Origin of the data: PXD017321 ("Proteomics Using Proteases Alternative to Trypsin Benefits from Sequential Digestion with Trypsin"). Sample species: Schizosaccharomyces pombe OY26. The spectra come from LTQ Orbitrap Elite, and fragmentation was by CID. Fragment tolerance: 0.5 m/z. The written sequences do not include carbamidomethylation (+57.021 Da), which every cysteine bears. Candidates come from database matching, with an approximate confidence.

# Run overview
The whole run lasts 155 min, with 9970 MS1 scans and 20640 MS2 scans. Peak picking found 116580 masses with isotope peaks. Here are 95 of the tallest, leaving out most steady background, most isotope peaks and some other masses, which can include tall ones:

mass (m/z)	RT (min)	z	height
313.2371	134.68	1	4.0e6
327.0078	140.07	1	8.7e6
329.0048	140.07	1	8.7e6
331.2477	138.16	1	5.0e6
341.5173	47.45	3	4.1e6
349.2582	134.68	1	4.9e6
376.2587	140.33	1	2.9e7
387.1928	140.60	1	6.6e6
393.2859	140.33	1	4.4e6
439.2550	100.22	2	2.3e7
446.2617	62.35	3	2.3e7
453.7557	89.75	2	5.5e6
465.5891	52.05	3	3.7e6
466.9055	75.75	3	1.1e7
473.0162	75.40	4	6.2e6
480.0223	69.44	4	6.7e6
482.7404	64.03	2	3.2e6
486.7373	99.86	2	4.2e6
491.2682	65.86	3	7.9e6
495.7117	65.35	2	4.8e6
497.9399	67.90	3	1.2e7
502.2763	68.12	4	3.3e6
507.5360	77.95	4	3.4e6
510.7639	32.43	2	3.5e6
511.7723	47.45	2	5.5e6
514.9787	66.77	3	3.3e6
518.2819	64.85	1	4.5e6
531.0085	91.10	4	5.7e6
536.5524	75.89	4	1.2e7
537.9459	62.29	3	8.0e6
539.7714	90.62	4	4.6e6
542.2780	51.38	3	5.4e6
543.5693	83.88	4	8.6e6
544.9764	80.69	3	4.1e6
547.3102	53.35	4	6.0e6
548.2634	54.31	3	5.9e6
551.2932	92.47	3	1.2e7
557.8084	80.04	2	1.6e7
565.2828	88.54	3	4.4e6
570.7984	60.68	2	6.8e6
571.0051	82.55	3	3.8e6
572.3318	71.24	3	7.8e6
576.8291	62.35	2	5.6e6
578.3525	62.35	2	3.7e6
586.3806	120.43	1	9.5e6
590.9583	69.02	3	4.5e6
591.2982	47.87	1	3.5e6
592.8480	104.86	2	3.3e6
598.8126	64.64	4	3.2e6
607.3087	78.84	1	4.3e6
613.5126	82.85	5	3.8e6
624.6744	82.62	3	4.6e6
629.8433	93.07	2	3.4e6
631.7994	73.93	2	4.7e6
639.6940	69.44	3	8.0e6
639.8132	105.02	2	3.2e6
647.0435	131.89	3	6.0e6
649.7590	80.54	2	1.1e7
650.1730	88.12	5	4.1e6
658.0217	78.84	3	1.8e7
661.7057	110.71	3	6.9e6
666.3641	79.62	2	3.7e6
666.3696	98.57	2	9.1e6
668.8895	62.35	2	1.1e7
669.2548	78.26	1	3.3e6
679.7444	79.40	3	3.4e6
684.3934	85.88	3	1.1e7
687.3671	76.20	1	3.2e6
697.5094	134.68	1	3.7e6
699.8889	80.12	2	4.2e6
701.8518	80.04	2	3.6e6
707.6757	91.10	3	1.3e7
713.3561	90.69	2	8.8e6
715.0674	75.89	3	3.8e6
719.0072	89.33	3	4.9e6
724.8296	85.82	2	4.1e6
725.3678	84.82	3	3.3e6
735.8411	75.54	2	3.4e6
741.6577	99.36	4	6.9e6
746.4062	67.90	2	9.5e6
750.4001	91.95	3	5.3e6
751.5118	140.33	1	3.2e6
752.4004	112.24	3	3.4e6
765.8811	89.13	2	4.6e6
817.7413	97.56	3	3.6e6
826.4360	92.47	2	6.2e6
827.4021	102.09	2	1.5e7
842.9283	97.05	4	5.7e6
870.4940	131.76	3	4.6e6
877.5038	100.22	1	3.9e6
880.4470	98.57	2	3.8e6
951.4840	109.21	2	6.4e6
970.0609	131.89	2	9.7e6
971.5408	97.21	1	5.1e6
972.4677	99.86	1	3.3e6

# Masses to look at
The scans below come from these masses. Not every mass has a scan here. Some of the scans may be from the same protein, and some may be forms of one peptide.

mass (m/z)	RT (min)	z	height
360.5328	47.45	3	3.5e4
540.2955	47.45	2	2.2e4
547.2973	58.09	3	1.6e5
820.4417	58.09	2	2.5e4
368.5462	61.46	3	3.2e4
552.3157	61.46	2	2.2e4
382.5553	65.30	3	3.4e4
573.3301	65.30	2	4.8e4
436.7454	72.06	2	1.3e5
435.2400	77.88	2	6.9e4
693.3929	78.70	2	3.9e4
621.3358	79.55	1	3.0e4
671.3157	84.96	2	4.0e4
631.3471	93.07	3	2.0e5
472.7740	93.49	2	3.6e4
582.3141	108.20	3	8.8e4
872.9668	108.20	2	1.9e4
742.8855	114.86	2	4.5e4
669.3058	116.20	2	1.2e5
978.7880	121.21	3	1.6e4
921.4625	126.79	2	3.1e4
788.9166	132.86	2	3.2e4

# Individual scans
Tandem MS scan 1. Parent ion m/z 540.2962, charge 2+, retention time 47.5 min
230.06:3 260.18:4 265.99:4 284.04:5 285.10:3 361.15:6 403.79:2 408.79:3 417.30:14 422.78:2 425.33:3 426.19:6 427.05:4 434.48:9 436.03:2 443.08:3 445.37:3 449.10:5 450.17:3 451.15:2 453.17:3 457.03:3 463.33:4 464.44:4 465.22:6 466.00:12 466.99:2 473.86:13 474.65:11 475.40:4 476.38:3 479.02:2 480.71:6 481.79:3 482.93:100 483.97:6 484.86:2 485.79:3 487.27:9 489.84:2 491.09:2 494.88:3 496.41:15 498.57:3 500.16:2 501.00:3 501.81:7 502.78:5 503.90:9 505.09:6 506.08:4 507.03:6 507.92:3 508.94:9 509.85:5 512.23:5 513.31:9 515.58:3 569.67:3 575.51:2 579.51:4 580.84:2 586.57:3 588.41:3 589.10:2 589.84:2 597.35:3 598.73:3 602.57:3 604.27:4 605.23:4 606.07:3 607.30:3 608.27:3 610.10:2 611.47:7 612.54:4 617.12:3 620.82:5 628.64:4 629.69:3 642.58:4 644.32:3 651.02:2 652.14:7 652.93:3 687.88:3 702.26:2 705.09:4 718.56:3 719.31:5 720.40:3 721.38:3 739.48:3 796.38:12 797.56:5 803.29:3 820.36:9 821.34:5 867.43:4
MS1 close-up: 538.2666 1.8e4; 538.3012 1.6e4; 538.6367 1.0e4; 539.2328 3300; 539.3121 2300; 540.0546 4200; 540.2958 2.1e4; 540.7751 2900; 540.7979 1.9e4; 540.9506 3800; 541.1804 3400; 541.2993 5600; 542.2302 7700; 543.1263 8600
Assignments:
260.18: y2 +KI
739.48: y6
796.38: y7 +G
867.43: y8 +A
434.48: y8(2+)
482.93: y9(2+) +P
284.04: b3 +DPA
719.31: b7
820.36: b8 +T
473.86: y9-H2O(2+)
720.40: b7 isotope
797.56: y7 isotope
821.34: b8 isotope
Proposed sequence: DPAGQHLTKI
Estimated confidence: 99%
Protein: Multiprotein-bridging factor 1 (mbf1, O94700)

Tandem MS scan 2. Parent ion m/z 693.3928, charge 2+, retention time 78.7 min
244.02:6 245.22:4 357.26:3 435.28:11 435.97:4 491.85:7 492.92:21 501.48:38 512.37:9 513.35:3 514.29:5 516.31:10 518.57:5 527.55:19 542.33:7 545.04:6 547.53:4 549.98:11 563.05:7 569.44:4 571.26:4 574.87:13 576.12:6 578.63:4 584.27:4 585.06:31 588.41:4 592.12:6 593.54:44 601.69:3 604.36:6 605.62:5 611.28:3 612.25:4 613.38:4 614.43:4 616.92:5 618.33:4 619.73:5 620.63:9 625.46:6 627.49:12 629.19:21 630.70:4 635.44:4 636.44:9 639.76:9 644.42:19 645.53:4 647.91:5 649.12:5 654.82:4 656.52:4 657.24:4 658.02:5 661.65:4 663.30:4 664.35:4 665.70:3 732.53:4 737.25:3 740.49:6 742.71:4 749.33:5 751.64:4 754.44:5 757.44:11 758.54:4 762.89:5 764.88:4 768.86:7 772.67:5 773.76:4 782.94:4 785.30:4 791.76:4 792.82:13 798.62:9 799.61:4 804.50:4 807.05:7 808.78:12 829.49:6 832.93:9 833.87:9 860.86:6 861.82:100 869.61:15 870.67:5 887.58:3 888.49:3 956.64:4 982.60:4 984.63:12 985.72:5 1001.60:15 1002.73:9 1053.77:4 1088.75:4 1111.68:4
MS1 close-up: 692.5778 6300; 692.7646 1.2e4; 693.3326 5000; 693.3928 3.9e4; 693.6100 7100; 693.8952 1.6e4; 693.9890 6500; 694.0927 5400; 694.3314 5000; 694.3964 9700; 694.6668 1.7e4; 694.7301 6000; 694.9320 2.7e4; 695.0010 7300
Assignments:
516.31: y5
644.42: y6 +K
757.44: y7 +I
1001.60: y9 +PF
501.48: y9(2+)
593.54: y11(2+) +PS
629.19: b6
1111.68: b10
740.49: y7-NH3
984.63: y9-NH3
611.28: b6-H2O
357.26: a4
645.53: y6 isotope
758.54: y7 isotope
985.72: y9-NH3 isotope
1002.73: y9 isotope
Proposed sequence: [Acetyl]-SAPSPFIKKLAAN
Estimated confidence: 99%
Protein: Ribosomal RNA-processing protein 1 homolog (SPBC9B6.07, Q9Y7M6)

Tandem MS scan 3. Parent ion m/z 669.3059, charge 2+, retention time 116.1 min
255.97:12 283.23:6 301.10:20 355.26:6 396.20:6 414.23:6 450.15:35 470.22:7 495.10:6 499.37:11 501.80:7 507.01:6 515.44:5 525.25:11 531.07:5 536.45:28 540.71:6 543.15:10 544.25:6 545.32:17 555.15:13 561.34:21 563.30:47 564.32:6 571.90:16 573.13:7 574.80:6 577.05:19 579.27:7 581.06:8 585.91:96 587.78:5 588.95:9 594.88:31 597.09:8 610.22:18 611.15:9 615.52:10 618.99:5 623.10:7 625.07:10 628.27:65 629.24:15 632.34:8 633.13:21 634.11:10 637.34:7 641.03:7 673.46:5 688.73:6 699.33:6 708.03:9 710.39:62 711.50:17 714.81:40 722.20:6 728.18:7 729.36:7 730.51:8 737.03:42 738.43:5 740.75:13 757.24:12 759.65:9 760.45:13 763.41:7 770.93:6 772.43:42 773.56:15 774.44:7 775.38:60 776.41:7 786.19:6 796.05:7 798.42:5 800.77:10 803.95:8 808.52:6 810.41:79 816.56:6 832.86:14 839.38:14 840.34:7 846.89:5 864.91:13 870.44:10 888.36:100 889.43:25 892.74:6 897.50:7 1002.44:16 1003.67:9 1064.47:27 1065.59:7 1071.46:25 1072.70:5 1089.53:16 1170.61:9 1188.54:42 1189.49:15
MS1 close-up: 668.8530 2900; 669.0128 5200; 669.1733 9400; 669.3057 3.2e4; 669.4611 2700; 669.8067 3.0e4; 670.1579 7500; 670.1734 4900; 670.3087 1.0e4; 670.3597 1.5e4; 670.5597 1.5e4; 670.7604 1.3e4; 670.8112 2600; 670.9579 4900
Assignments:
450.15: y4
563.30: y5 +L
710.39: y6 +F
839.38: y7 +E
1064.47: y9 +PQ
628.27: b6
775.38: b7 +F
888.36: b8 +L
1002.44: b9 +N
1089.53: b10 +S
1188.54: b11 +V
610.22: b6-H2O
757.24: b7-H2O
870.44: b8-H2O
1071.46: b10-H2O
1170.61: b11-H2O
564.32: y5 isotope
611.15: b6-H2O isotope
629.24: b6 isotope
711.50: y6 isotope
776.41: b7 isotope
840.34: y7 isotope
889.43: b8 isotope
1065.59: y9 isotope
1189.49: b11 isotope
Proposed sequence: DSAPQEFLNSVM
Estimated confidence: 99%
Protein: 26S proteasome regulatory subunit rpn2 (rpn2, O74762)

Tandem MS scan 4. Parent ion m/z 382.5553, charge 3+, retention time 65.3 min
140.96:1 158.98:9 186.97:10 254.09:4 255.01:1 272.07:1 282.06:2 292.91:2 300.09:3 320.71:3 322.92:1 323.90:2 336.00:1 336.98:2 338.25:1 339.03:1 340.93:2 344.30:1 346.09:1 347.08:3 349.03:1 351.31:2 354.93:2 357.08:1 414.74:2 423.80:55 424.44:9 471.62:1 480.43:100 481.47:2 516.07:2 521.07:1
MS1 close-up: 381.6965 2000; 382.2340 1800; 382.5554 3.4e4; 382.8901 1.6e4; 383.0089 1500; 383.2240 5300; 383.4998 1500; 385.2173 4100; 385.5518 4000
Assignments:
323.90: y5(2+)
254.09: y6(3+) +L
423.80: y7(2+) +S
480.43: y8(2+) +I
320.71: y8(3+)
186.97: b2 +DA
300.09: b3 +I
158.98: a2
Proposed sequence: DAISLTREKL
Estimated confidence: 90%
Protein: Uroporphyrinogen decarboxylase (hem12, Q9USJ5)

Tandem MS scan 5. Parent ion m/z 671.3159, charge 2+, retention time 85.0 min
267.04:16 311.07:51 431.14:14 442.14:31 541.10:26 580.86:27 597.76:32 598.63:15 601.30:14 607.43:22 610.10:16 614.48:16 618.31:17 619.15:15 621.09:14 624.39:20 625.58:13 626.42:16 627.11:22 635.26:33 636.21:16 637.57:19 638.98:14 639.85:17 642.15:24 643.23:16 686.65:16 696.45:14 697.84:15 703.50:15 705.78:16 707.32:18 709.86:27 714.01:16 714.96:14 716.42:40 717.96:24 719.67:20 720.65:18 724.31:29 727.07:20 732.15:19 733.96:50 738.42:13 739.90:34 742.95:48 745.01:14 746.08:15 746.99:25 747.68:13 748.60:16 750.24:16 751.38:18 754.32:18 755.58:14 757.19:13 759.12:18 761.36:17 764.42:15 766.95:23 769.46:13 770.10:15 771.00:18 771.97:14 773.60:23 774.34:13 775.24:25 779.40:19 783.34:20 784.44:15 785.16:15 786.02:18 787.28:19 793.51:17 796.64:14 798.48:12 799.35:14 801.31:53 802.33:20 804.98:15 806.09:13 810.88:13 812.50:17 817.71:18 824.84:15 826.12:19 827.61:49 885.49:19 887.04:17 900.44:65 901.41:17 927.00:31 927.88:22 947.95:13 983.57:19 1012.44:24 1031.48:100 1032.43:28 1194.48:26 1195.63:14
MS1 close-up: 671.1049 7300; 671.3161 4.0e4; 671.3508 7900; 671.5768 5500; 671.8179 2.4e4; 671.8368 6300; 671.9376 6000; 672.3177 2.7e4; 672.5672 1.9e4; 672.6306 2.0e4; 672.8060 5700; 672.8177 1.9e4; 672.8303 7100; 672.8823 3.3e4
Assignments:
311.07: y2 +YE
442.14: y3 +M
541.10: y4 +V
783.34: y6 +IE
1012.44: y8 +TK
431.14: b4
801.31: b7 +KIE
900.44: b8 +V
1031.48: b9 +M
1194.48: b10 +Y
597.76: b10(2+)
802.33: b7 isotope
901.41: b8 isotope
1032.43: b9 isotope
1195.63: b10 isotope
Proposed sequence: DDVTKIEVMYE
Estimated confidence: 99%
Protein: 26S proteasome regulatory subunit rpn2 (rpn2, O74762)

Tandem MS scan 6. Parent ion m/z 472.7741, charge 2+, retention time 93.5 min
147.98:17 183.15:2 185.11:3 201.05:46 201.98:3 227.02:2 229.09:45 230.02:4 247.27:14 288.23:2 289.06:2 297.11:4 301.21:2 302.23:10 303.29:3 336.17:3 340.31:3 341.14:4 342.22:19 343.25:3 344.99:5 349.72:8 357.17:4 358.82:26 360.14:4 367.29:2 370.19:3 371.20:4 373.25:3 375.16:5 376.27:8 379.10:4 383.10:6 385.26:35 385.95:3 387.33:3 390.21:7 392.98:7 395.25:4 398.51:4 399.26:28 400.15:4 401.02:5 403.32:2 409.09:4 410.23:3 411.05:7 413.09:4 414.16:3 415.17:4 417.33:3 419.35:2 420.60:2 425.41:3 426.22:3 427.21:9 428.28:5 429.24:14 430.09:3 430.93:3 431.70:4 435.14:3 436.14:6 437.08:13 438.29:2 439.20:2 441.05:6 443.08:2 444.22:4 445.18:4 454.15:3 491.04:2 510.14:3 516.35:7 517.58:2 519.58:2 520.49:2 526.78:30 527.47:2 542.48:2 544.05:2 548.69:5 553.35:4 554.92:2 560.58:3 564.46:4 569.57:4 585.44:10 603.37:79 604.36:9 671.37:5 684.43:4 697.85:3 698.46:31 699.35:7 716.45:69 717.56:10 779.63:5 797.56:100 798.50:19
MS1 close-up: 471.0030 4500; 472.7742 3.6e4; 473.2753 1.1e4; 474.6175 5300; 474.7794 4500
Assignments:
147.98: y1 +E
247.27: y2 +V
360.14: y3 +L
516.35: y4 +R
603.37: y5 +S
302.23: y5(2+)
716.45: y6 +L
358.82: y6(2+)
229.09: b2 +DL
342.22: b3 +L
429.24: b4 +S
585.44: b5 +R
698.46: b6 +L
797.56: b7 +V
399.26: b7(2+)
201.05: a2
349.72: b6(2+) or y6-H2O(2+)
430.09: b4 isotope
604.36: y5 isotope
717.56: y6 isotope
798.50: b7 isotope
Proposed sequence: DLLSRLVE
Estimated confidence: 99%
Protein: 26S proteasome regulatory subunit rpn2 (rpn2, O74762)

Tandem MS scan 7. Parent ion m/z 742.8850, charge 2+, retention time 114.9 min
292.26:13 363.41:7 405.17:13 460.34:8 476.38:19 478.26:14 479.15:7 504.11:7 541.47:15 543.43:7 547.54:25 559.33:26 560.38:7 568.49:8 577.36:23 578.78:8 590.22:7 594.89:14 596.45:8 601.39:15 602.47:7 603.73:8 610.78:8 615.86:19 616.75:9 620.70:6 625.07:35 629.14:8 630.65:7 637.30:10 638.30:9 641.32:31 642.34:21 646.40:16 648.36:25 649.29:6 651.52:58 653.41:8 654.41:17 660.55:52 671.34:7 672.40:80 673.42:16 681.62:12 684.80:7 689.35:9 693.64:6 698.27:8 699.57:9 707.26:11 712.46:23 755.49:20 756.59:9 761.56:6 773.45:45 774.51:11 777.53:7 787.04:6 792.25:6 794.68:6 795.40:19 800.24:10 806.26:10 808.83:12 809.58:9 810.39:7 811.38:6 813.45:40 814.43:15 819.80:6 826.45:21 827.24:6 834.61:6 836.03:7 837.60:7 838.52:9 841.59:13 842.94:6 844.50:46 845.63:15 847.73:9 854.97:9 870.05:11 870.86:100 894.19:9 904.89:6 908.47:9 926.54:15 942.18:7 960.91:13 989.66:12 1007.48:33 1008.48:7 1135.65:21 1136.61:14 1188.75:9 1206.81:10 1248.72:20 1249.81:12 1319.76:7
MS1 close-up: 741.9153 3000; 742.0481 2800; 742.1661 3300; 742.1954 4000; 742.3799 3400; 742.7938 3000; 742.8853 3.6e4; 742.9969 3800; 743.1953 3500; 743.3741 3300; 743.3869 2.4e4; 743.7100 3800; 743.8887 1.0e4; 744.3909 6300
Assignments:
478.26: y4
641.32: y5 +Y
712.46: y6 +A
813.45: y7 +T
926.54: y8 +L
559.33: b5
672.40: b6 +L
773.45: b7 +T
844.50: b8 +A
1007.48: b9 +Y
1135.65: b10 +Q
1248.72: b11 +L
625.07: b11(2+)
1319.76: b12 +A
660.55: b12(2+)
460.34: y4-H2O
795.40: y7-H2O
654.41: b6-H2O
755.49: b7-H2O
826.45: b8-H2O
560.38: b5 isotope
673.42: b6 isotope
756.59: b7-H2O isotope
774.51: b7 isotope
814.43: y7 isotope
845.63: b8 isotope
1008.48: b9 isotope
1136.61: b10 isotope
1249.81: b11 isotope
Proposed sequence: DDKSLLTAYQLAF
Estimated confidence: 99%
Protein: 26S proteasome regulatory subunit rpn2 (rpn2, O74762)

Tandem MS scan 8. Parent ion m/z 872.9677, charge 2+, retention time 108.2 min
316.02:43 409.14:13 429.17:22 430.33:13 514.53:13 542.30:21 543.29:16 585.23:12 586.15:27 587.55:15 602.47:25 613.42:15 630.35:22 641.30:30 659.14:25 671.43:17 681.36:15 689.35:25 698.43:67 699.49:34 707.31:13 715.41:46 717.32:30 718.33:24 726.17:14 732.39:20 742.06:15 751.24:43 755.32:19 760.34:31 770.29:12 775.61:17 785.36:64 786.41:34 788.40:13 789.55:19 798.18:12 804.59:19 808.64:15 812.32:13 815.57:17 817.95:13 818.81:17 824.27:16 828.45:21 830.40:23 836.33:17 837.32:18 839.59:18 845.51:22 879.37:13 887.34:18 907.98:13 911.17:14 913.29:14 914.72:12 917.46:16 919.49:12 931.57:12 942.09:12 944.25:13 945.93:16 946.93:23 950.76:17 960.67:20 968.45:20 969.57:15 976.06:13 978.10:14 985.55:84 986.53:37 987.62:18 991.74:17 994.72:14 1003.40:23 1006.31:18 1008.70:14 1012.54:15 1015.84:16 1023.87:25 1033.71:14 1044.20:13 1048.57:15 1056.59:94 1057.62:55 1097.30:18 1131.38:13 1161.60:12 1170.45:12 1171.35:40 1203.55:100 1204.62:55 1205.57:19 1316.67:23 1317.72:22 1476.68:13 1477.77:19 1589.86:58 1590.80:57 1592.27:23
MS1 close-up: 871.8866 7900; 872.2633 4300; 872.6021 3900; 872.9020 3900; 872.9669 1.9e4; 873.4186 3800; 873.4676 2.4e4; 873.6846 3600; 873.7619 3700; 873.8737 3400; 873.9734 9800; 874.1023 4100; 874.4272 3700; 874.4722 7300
Assignments:
641.30: y5
698.43: y6 +G
785.36: y7 +S
985.55: y9 +LS
1056.59: y10 +A
1203.55: y11 +F
602.47: y11(2+)
1316.67: y12 +L
715.41: y13(2+) +L
751.24: y14(2+) +A
815.57: y15(2+) +E
316.02: b3 +DEA
429.17: b4 +L
542.30: b5 +L
689.35: b6 +F
760.34: b7 +A
1476.68: b14
1589.86: b15 +L
681.36: y6-NH3
968.45: y9-NH3
732.39: a7
845.51: a8
699.49: y6 isotope
786.41: y7 isotope
969.57: y9-NH3 isotope
986.53: y9 isotope
1057.62: y10 isotope
1204.62: y11 isotope
1317.72: y12 isotope
1590.80: b15 isotope
Proposed sequence: DEALLFALSSGPKFLH
Estimated confidence: 98%
Protein: 26S proteasome regulatory subunit rpn2 (rpn2, O74762)

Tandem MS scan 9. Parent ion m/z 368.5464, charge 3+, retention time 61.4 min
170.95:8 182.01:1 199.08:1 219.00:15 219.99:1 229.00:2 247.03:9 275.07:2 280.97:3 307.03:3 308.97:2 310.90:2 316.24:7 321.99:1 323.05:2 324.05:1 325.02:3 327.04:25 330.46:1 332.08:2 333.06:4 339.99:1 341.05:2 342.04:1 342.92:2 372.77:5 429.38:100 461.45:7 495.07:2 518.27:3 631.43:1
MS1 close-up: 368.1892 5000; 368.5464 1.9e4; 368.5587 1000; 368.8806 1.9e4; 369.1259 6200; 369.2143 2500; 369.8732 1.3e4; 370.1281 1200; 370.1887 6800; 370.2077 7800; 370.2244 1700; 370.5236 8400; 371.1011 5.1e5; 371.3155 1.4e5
Assignments:
518.27: y4
316.24: y5(2+) +L
372.77: y6(2+) +I
429.38: y7(2+) +L
495.07: y8(2+) +M
247.03: b2 +DM
219.00: a2
Proposed sequence: DMLILNRTK
Estimated confidence: 99%
Protein: 26S proteasome regulatory subunit rpn2 (rpn2, O74762)

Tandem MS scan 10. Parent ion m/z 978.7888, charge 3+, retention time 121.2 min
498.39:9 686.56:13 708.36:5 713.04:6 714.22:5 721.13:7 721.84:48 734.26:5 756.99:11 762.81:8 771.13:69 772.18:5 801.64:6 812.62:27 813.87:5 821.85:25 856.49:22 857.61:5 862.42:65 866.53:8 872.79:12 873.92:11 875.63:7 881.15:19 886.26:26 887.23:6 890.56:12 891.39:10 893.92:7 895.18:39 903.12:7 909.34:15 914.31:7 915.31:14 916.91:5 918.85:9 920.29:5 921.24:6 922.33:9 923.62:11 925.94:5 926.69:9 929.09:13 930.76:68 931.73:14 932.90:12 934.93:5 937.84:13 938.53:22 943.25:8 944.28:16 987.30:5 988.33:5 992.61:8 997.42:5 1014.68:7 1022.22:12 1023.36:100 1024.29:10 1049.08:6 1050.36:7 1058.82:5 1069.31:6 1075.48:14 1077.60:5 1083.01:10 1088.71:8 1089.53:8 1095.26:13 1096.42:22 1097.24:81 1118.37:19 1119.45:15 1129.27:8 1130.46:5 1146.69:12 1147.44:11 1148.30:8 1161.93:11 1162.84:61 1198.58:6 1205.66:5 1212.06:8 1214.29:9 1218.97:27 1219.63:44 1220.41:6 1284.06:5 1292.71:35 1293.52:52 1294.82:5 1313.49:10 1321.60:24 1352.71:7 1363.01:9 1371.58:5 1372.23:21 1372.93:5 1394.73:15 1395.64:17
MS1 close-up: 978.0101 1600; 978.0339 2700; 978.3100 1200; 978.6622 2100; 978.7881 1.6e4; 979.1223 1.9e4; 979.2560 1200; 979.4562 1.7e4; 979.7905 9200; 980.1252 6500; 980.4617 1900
Assignments:
890.56: y8
1075.48: y10 +NA
1293.52: y12 +FA
1394.73: y13 +T
771.13: b14(2+)
821.85: b15(2+) +T
895.18: b16(2+) +F
930.76: b17(2+) +A
1023.36: b19(2+) +NA
1096.42: b20(2+) +F
1161.93: b21(2+) +M
1218.97: b22(2+) +N
1292.71: b23(2+) +F
862.42: b23(3+)
1321.60: b24(2+) +G
1352.71: b12-H2O
812.62: b15-H2O(2+)
1395.64: y13 isotope
Proposed sequence: DSLEARNSVFHNAVTFANAFMNFGTSS
Estimated confidence: 99%
Protein: 26S proteasome regulatory subunit rpn2 (rpn2, O74762)

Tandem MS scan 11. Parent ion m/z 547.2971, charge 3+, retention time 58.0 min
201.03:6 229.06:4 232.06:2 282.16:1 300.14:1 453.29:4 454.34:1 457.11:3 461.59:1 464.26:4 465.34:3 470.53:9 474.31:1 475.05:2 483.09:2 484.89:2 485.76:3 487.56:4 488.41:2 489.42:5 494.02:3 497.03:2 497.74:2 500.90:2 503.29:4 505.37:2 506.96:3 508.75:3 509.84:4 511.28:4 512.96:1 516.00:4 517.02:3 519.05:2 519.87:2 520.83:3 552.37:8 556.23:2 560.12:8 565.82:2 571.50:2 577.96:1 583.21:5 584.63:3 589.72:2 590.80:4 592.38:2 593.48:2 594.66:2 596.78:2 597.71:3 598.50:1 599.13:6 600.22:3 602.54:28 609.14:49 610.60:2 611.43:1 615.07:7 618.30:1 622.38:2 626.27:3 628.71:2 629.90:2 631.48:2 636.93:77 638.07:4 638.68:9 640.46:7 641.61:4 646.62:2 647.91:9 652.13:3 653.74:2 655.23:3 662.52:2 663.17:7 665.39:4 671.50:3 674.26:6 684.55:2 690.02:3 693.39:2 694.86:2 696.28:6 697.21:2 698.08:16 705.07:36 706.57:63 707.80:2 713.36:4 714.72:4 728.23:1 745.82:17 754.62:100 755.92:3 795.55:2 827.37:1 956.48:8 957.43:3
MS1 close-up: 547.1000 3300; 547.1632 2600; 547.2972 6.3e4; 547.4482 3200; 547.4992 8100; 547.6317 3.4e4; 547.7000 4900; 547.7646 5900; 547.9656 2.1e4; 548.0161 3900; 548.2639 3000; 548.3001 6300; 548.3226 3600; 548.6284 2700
Assignments:
520.83: y9(2+)
706.57: y12(2+) +SQR
229.06: b2 +DL
713.36: b6
956.48: b8 +NE
705.07: b12(2+)
754.62: b13(2+) +V
470.53: b12(3+) or b8-NH3(2+)
745.82: b13-H2O(2+) or b13-NH3(2+)
957.43: b8 isotope
Proposed sequence: DLSQRINEKPQVVN
Estimated confidence: 99%
Protein: Multiprotein-bridging factor 1 (mbf1, O94700)

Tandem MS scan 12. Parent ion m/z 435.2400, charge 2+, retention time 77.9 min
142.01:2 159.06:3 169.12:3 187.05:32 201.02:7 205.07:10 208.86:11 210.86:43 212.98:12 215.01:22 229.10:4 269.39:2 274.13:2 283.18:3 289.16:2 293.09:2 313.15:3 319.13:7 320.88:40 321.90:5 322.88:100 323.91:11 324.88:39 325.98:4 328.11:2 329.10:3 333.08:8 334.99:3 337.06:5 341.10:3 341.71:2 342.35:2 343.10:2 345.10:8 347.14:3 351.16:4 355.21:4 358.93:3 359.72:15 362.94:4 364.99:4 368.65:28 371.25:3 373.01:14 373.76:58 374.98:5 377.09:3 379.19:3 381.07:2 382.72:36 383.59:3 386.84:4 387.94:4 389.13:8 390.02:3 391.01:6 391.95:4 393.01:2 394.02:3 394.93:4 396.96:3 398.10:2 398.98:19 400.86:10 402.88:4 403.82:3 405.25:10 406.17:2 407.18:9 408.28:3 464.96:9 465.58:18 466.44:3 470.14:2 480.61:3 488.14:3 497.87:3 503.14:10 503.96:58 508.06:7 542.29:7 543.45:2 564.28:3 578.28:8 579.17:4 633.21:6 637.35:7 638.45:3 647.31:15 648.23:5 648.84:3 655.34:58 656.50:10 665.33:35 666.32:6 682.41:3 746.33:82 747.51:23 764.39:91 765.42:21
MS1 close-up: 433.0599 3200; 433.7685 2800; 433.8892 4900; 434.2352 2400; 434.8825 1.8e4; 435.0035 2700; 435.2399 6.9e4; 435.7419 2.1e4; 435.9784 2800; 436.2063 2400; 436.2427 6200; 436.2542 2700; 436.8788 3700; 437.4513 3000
Assignments:
205.07: y2 +VS
405.25: y4 +IS
542.29: y5 +H
655.34: y6 +L
215.01: b2 +DV
328.11: b3 +L
578.28: b5 +HI
665.33: b6 +S
764.39: b7 +V
382.72: b7(2+)
274.13: y3-H2O
368.65: y7-H2O(2+)
647.31: b6-H2O
187.05: a2
406.17: y4 isotope
543.45: y5 isotope
579.17: b5 isotope
648.23: b6-H2O isotope
656.50: y6 isotope
666.32: b6 isotope
765.42: b7 isotope
Proposed sequence: DVLHISVS
Estimated confidence: 99%
Protein: 26S proteasome regulatory subunit rpn2 (rpn2, O74762)

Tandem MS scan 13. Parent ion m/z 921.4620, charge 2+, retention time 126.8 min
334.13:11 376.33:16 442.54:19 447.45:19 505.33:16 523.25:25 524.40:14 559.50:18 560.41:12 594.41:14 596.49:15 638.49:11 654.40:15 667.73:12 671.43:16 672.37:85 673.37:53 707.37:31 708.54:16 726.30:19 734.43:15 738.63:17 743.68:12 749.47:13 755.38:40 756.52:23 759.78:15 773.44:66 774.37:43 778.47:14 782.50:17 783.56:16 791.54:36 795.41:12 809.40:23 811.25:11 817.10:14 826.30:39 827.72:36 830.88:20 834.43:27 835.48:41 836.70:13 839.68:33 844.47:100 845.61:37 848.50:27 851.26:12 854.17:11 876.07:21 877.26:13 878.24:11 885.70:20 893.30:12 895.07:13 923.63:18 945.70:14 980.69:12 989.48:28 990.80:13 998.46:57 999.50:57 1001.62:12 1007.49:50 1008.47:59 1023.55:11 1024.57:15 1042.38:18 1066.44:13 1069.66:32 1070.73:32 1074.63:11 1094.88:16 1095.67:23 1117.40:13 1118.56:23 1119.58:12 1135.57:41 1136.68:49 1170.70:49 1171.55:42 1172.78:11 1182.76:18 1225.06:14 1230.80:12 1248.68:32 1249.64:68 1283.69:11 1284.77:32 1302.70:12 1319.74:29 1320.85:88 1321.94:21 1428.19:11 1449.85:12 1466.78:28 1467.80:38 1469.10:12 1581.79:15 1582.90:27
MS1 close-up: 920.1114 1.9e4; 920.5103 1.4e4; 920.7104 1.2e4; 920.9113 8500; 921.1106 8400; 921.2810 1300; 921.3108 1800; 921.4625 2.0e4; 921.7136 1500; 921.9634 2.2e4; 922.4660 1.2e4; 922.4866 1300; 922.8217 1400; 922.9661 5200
Relative to scan 7, this peptide measures about 357.15 Da heavier. Recurring here: that scan's b6, b7, b8, b9, b10, b11 and b12. Moved by the same mass: that scan's y4 to 835.48 (y7 here), y5 to 998.46 (y8 here), y6 to 1069.66 (y9 here), y7 to 1170.70 (y10 here), y8 to 1283.69 (y11 here).
Assignments:
376.33: y3 +DLE
523.25: y4 +F
594.41: y5 +A
707.37: y6 +L
835.48: y7 +Q
998.46: y8 +Y
1069.66: y9 +A
1170.70: y10 +T
1283.69: y11 +L
672.37: b6
773.44: b7 +T
844.47: b8 +A
1007.49: b9 +Y
1135.57: b10 +Q
1248.68: b11 +L
1319.74: b12 +A
1466.78: b13 +F
1581.79: b14 +D
791.54: b14(2+)
654.40: b6-H2O
755.38: b7-H2O
989.48: b9-H2O
1118.56: b10-NH3
1302.70: b12-NH3
708.54: y6 isotope
756.52: b7-H2O isotope
774.37: b7 isotope
845.61: b8 isotope
1119.58: b10-NH3 isotope
1171.55: y10 isotope
Proposed sequence: DDKSLLTAYQLAFDLE
Estimated confidence: 99%
Protein: 26S proteasome regulatory subunit rpn2 (rpn2, O74762)

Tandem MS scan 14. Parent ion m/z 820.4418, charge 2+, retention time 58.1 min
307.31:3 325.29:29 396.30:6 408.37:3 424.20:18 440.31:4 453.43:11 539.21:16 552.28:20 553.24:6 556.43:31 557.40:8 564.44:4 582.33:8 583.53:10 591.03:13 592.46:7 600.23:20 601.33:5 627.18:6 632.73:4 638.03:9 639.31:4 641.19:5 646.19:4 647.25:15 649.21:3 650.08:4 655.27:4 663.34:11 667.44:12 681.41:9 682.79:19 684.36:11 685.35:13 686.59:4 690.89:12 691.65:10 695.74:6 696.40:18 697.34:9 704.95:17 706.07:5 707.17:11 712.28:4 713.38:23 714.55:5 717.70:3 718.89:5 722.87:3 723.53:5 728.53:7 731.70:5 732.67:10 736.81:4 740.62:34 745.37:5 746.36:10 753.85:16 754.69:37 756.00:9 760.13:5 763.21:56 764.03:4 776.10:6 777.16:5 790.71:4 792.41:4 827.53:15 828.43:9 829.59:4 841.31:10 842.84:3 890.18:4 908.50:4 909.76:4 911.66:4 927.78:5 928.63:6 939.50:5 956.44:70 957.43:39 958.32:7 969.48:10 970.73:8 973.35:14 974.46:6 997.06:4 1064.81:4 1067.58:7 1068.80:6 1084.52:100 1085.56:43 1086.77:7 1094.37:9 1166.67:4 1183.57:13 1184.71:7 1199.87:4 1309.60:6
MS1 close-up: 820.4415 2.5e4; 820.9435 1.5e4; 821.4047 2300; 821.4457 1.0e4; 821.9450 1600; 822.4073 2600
The same neutral mass as scan 11, at another charge and at about the same time. Recurring here: scan 11's b6, b8, b12(2+) and b13(2+).
Assignments:
556.43: y5
684.36: y6 +K
663.34: y11(2+)
763.21: y13(2+) +LS
600.23: b5
713.38: b6 +I
827.53: b7 +N
956.44: b8 +E
1084.52: b9 +K
1309.60: b11 +PQ
704.95: b12(2+) +V
754.69: b13(2+) +V
539.21: y5-NH3
667.44: y6-NH3
582.33: b5-H2O
696.40: b6-NH3
939.50: b8-NH3
1067.58: b9-NH3
685.35: a6
557.40: y5 isotope
601.33: b5 isotope
697.34: b6-NH3 isotope
714.55: b6 isotope
828.43: b7 isotope
957.43: b8 isotope
1085.56: b9 isotope
Proposed sequence: DLSQRINEKPQVVN
Estimated confidence: 99%
Protein: Multiprotein-bridging factor 1 (mbf1, O94700)

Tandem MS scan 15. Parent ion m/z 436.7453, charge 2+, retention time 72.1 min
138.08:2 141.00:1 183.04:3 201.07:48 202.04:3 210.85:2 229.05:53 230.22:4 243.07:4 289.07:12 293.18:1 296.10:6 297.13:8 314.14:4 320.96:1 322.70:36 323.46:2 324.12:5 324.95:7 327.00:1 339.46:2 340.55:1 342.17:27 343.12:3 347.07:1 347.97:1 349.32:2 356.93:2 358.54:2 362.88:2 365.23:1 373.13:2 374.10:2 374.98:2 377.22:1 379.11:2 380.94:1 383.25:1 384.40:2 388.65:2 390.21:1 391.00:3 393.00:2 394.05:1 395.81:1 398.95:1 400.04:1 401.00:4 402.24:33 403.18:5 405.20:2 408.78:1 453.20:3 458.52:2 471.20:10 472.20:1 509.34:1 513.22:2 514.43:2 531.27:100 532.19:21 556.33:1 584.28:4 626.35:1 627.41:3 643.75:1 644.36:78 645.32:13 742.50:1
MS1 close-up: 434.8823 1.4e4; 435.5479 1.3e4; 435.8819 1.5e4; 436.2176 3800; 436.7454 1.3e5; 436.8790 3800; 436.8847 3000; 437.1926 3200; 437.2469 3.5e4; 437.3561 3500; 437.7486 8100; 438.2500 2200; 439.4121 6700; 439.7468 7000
Assignments:
289.07: y2 +NR
402.24: y3 +L
531.27: y4 +E
644.36: y5 +I
322.70: y5(2+)
379.11: y6(2+) +L
229.05: b2 +DL
342.17: b3 +I
471.20: b4 +E
584.28: b5 +L
513.22: y4-H2O
627.41: y5-NH3
324.12: b3-H2O
453.20: b4-H2O
201.07: a2
314.14: a3
403.18: y3 isotope
472.20: b4 isotope
532.19: y4 isotope
645.32: y5 isotope
Proposed sequence: DLIELNR
Estimated confidence: 99%
Protein: 26S proteasome regulatory subunit rpn2 (rpn2, O74762)

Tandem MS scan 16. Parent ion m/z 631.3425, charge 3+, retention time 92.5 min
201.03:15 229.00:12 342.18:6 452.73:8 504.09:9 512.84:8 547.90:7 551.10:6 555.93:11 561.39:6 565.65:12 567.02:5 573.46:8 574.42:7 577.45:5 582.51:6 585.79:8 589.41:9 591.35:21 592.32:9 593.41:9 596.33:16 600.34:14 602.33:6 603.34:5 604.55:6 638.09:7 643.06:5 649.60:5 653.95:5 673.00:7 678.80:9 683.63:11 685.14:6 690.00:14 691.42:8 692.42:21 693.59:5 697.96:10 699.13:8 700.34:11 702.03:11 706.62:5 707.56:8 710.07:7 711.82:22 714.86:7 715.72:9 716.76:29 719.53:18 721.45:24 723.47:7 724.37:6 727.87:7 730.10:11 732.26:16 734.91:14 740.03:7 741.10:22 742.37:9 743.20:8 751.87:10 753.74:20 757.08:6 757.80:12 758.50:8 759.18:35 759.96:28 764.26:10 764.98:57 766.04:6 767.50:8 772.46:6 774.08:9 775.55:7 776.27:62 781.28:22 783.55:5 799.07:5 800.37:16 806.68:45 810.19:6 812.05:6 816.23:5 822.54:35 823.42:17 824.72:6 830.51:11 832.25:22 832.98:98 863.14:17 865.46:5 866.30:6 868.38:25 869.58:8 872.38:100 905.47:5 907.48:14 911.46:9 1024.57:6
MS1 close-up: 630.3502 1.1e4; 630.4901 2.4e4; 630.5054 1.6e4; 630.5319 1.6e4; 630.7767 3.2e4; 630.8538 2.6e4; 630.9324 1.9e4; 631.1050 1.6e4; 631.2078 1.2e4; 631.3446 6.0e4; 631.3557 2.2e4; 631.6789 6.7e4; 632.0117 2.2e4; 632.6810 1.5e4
Assignments:
781.28: y7
868.38: y8 +S
776.27: y14(2+)
229.00: b2 +DL
342.18: b3 +L
700.34: b6 +EKT
911.46: b8 +PN
1024.57: b9 +I
512.84: b9(2+)
741.10: b14(2+)
822.54: b15(2+) +Y
872.38: b16(2+) +V
692.42: y6-H2O
863.14: b16-H2O(2+)
201.03: a2
693.59: y6-H2O isotope
Proposed sequence: DLLEKTPNISAKLGYVM
Estimated confidence: 99%
Protein: Uroporphyrinogen decarboxylase (hem12, Q9USJ5)

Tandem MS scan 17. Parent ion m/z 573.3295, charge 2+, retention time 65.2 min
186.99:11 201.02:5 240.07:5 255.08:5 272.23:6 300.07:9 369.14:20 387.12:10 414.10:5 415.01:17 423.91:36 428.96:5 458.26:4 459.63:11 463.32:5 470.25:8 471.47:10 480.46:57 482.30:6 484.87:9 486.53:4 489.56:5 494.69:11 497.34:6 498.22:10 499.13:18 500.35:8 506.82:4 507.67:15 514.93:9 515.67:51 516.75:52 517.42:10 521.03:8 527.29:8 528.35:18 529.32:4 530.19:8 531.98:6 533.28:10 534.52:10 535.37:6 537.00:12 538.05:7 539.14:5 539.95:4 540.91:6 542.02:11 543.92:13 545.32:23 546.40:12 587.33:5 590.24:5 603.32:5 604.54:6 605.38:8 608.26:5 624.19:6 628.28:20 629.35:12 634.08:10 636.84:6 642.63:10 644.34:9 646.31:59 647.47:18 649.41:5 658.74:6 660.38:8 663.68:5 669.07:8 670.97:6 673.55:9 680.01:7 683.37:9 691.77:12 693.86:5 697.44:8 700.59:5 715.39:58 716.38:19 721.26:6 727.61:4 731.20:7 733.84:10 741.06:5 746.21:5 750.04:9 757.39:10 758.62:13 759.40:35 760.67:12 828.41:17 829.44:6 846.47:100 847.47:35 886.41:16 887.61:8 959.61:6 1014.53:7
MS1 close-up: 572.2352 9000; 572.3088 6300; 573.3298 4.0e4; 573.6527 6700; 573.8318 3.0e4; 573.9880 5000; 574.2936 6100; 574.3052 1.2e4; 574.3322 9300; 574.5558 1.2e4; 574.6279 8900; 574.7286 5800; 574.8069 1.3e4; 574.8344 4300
Same neutral mass as scan 4, in a different charge state and at about the same time. Shared peaks include scan 4's b2, b3, y7(2+) and y8(2+).
Assignments:
545.32: y4
646.31: y5 +T
759.40: y6 +L
846.47: y7 +S
423.91: y7(2+)
959.61: y8 +I
480.46: y8(2+)
515.67: y9(2+) +A
186.99: b2 +DA
300.07: b3 +I
387.12: b4 +S
757.39: b7 +LTR
886.41: b8 +E
1014.53: b9 +K
527.29: y4-H2O
628.28: y5-H2O
828.41: y7-H2O
369.14: b4-H2O
482.30: b5-H2O
647.47: y5 isotope
847.47: y7 isotope
887.61: b8 isotope
Proposed sequence: DAISLTREKL
Estimated confidence: 99%
Protein: Uroporphyrinogen decarboxylase (hem12, Q9USJ5)

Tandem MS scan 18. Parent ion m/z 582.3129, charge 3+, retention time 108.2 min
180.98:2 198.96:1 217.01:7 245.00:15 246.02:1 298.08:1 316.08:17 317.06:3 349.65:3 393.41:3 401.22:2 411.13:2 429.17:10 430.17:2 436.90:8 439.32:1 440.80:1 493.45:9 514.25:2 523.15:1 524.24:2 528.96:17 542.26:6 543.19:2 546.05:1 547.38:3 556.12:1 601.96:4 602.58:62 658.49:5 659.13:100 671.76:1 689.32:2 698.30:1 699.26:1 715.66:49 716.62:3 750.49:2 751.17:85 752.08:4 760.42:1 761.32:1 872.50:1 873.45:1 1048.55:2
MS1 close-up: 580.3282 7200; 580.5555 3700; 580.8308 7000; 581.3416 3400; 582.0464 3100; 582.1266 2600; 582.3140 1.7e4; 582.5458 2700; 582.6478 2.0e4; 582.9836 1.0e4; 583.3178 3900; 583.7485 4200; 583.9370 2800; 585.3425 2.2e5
Same neutral mass as scan 8, at another charge and at about the same time. Shared peaks include scan 8's b3, b4, b5, b6, y11(2+), y13(2+) and y14(2+).
Assignments:
349.65: y6(2+)
393.41: y7(2+) +S
436.90: y8(2+) +S
493.45: y9(2+) +L
528.96: y10(2+) +A
602.58: y11(2+) +F
659.13: y12(2+) +L
715.66: y13(2+) +L
751.17: y14(2+) +A
245.00: b2 +DE
316.08: b3 +A
429.17: b4 +L
542.26: b5 +L
689.32: b6 +F
873.45: b8 +AL
217.01: a2
430.17: b4 isotope
543.19: b5 isotope
Proposed sequence: DEALLFALSSGPKFLH
Estimated confidence: 99%
Protein: 26S proteasome regulatory subunit rpn2 (rpn2, O74762)

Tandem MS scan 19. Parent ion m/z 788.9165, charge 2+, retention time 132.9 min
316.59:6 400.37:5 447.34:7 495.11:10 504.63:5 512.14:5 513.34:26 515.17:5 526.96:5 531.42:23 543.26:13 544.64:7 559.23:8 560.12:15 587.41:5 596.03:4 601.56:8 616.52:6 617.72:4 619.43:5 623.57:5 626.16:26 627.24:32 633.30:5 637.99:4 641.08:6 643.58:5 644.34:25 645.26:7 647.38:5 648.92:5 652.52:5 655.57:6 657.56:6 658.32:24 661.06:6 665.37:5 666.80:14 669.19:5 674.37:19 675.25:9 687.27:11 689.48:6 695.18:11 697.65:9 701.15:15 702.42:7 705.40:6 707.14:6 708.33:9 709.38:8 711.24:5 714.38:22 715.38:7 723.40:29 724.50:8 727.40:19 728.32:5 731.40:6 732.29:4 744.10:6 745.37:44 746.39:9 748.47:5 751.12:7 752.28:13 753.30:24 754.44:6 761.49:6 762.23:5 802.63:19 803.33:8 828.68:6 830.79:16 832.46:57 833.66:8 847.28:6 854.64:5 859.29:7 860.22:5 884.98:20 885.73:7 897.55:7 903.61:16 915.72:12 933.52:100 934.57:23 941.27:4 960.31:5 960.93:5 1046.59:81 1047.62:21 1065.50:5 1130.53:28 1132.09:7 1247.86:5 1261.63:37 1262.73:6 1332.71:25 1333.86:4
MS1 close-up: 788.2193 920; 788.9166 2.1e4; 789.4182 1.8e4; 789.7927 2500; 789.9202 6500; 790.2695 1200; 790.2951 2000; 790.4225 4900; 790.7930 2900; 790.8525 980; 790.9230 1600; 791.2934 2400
Assignments:
447.34: y4
674.37: y7 +GGL
832.46: y9 +SA
933.52: y10 +T
1046.59: y11 +I
644.34: b6
1130.53: b12
1261.63: b13 +M
1332.71: b14 +A
513.34: b5-H2O
627.24: b6-NH3
727.40: b7-H2O
745.37: b7 or y8
645.26: b6 isotope
675.25: y7 isotope
934.57: y10 isotope
1047.62: y11 isotope
1262.73: b13 isotope
1333.86: b14 isotope
Proposed sequence: DNTSIITSAGGLMALL
Estimated confidence: 99%
Protein: 26S proteasome regulatory subunit rpn2 (rpn2, O74762)

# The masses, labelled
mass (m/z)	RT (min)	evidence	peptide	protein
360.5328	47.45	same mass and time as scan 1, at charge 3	DPAGQHLTKI	mbf1
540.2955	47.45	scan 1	DPAGQHLTKI	mbf1
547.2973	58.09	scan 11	DLSQRINEKPQVVN	mbf1
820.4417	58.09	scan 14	DLSQRINEKPQVVN	mbf1
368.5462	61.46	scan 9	DMLILNRTK	rpn2
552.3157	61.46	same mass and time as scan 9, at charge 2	DMLILNRTK	rpn2
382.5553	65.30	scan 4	DAISLTREKL	hem12
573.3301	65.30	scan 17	DAISLTREKL	hem12
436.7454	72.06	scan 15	DLIELNR	rpn2
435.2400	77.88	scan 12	DVLHISVS	rpn2
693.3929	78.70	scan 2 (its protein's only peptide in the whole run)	[Acetyl]-SAPSPFIKKLAAN	SPBC9B6.07 (rests on one peptide)
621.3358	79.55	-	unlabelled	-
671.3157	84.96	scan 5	DDVTKIEVMYE	rpn2
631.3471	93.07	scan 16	DLLEKTPNISAKLGYVM	hem12
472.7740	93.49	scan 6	DLLSRLVE	rpn2
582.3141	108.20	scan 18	DEALLFALSSGPKFLH	rpn2
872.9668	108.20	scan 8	DEALLFALSSGPKFLH	rpn2
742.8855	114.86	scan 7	DDKSLLTAYQLAF	rpn2
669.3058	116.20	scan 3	DSAPQEFLNSVM	rpn2
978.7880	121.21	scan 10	DSLEARNSVFHNAVTFANAFMNFGTSS	rpn2
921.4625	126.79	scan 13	DDKSLLTAYQLAFDLE	rpn2
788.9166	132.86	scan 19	DNTSIITSAGGLMALL	rpn2

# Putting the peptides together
- Scans 1, 11 and 14: 2 peptides of Multiprotein-bridging factor 1 (mbf1, O94700). These scans cover residues 53-62 and 95-108 of its 148 residues.
- Scans 3, 5, 6, 7, 8, 9, 10, 12, 13, 15, 18 and 19: 11 peptides of 26S proteasome regulatory subunit rpn2 (rpn2, O74762). These scans cover residues 7-22, 50-60, 85-100, 248-275, 329-364, 584-591, 653-660 and 929-935 of its 965 residues.
- Scans 4, 16 and 17: 2 peptides of Uroporphyrinogen decarboxylase (hem12, Q9USJ5). These scans cover residues 112-138 of its 359 residues.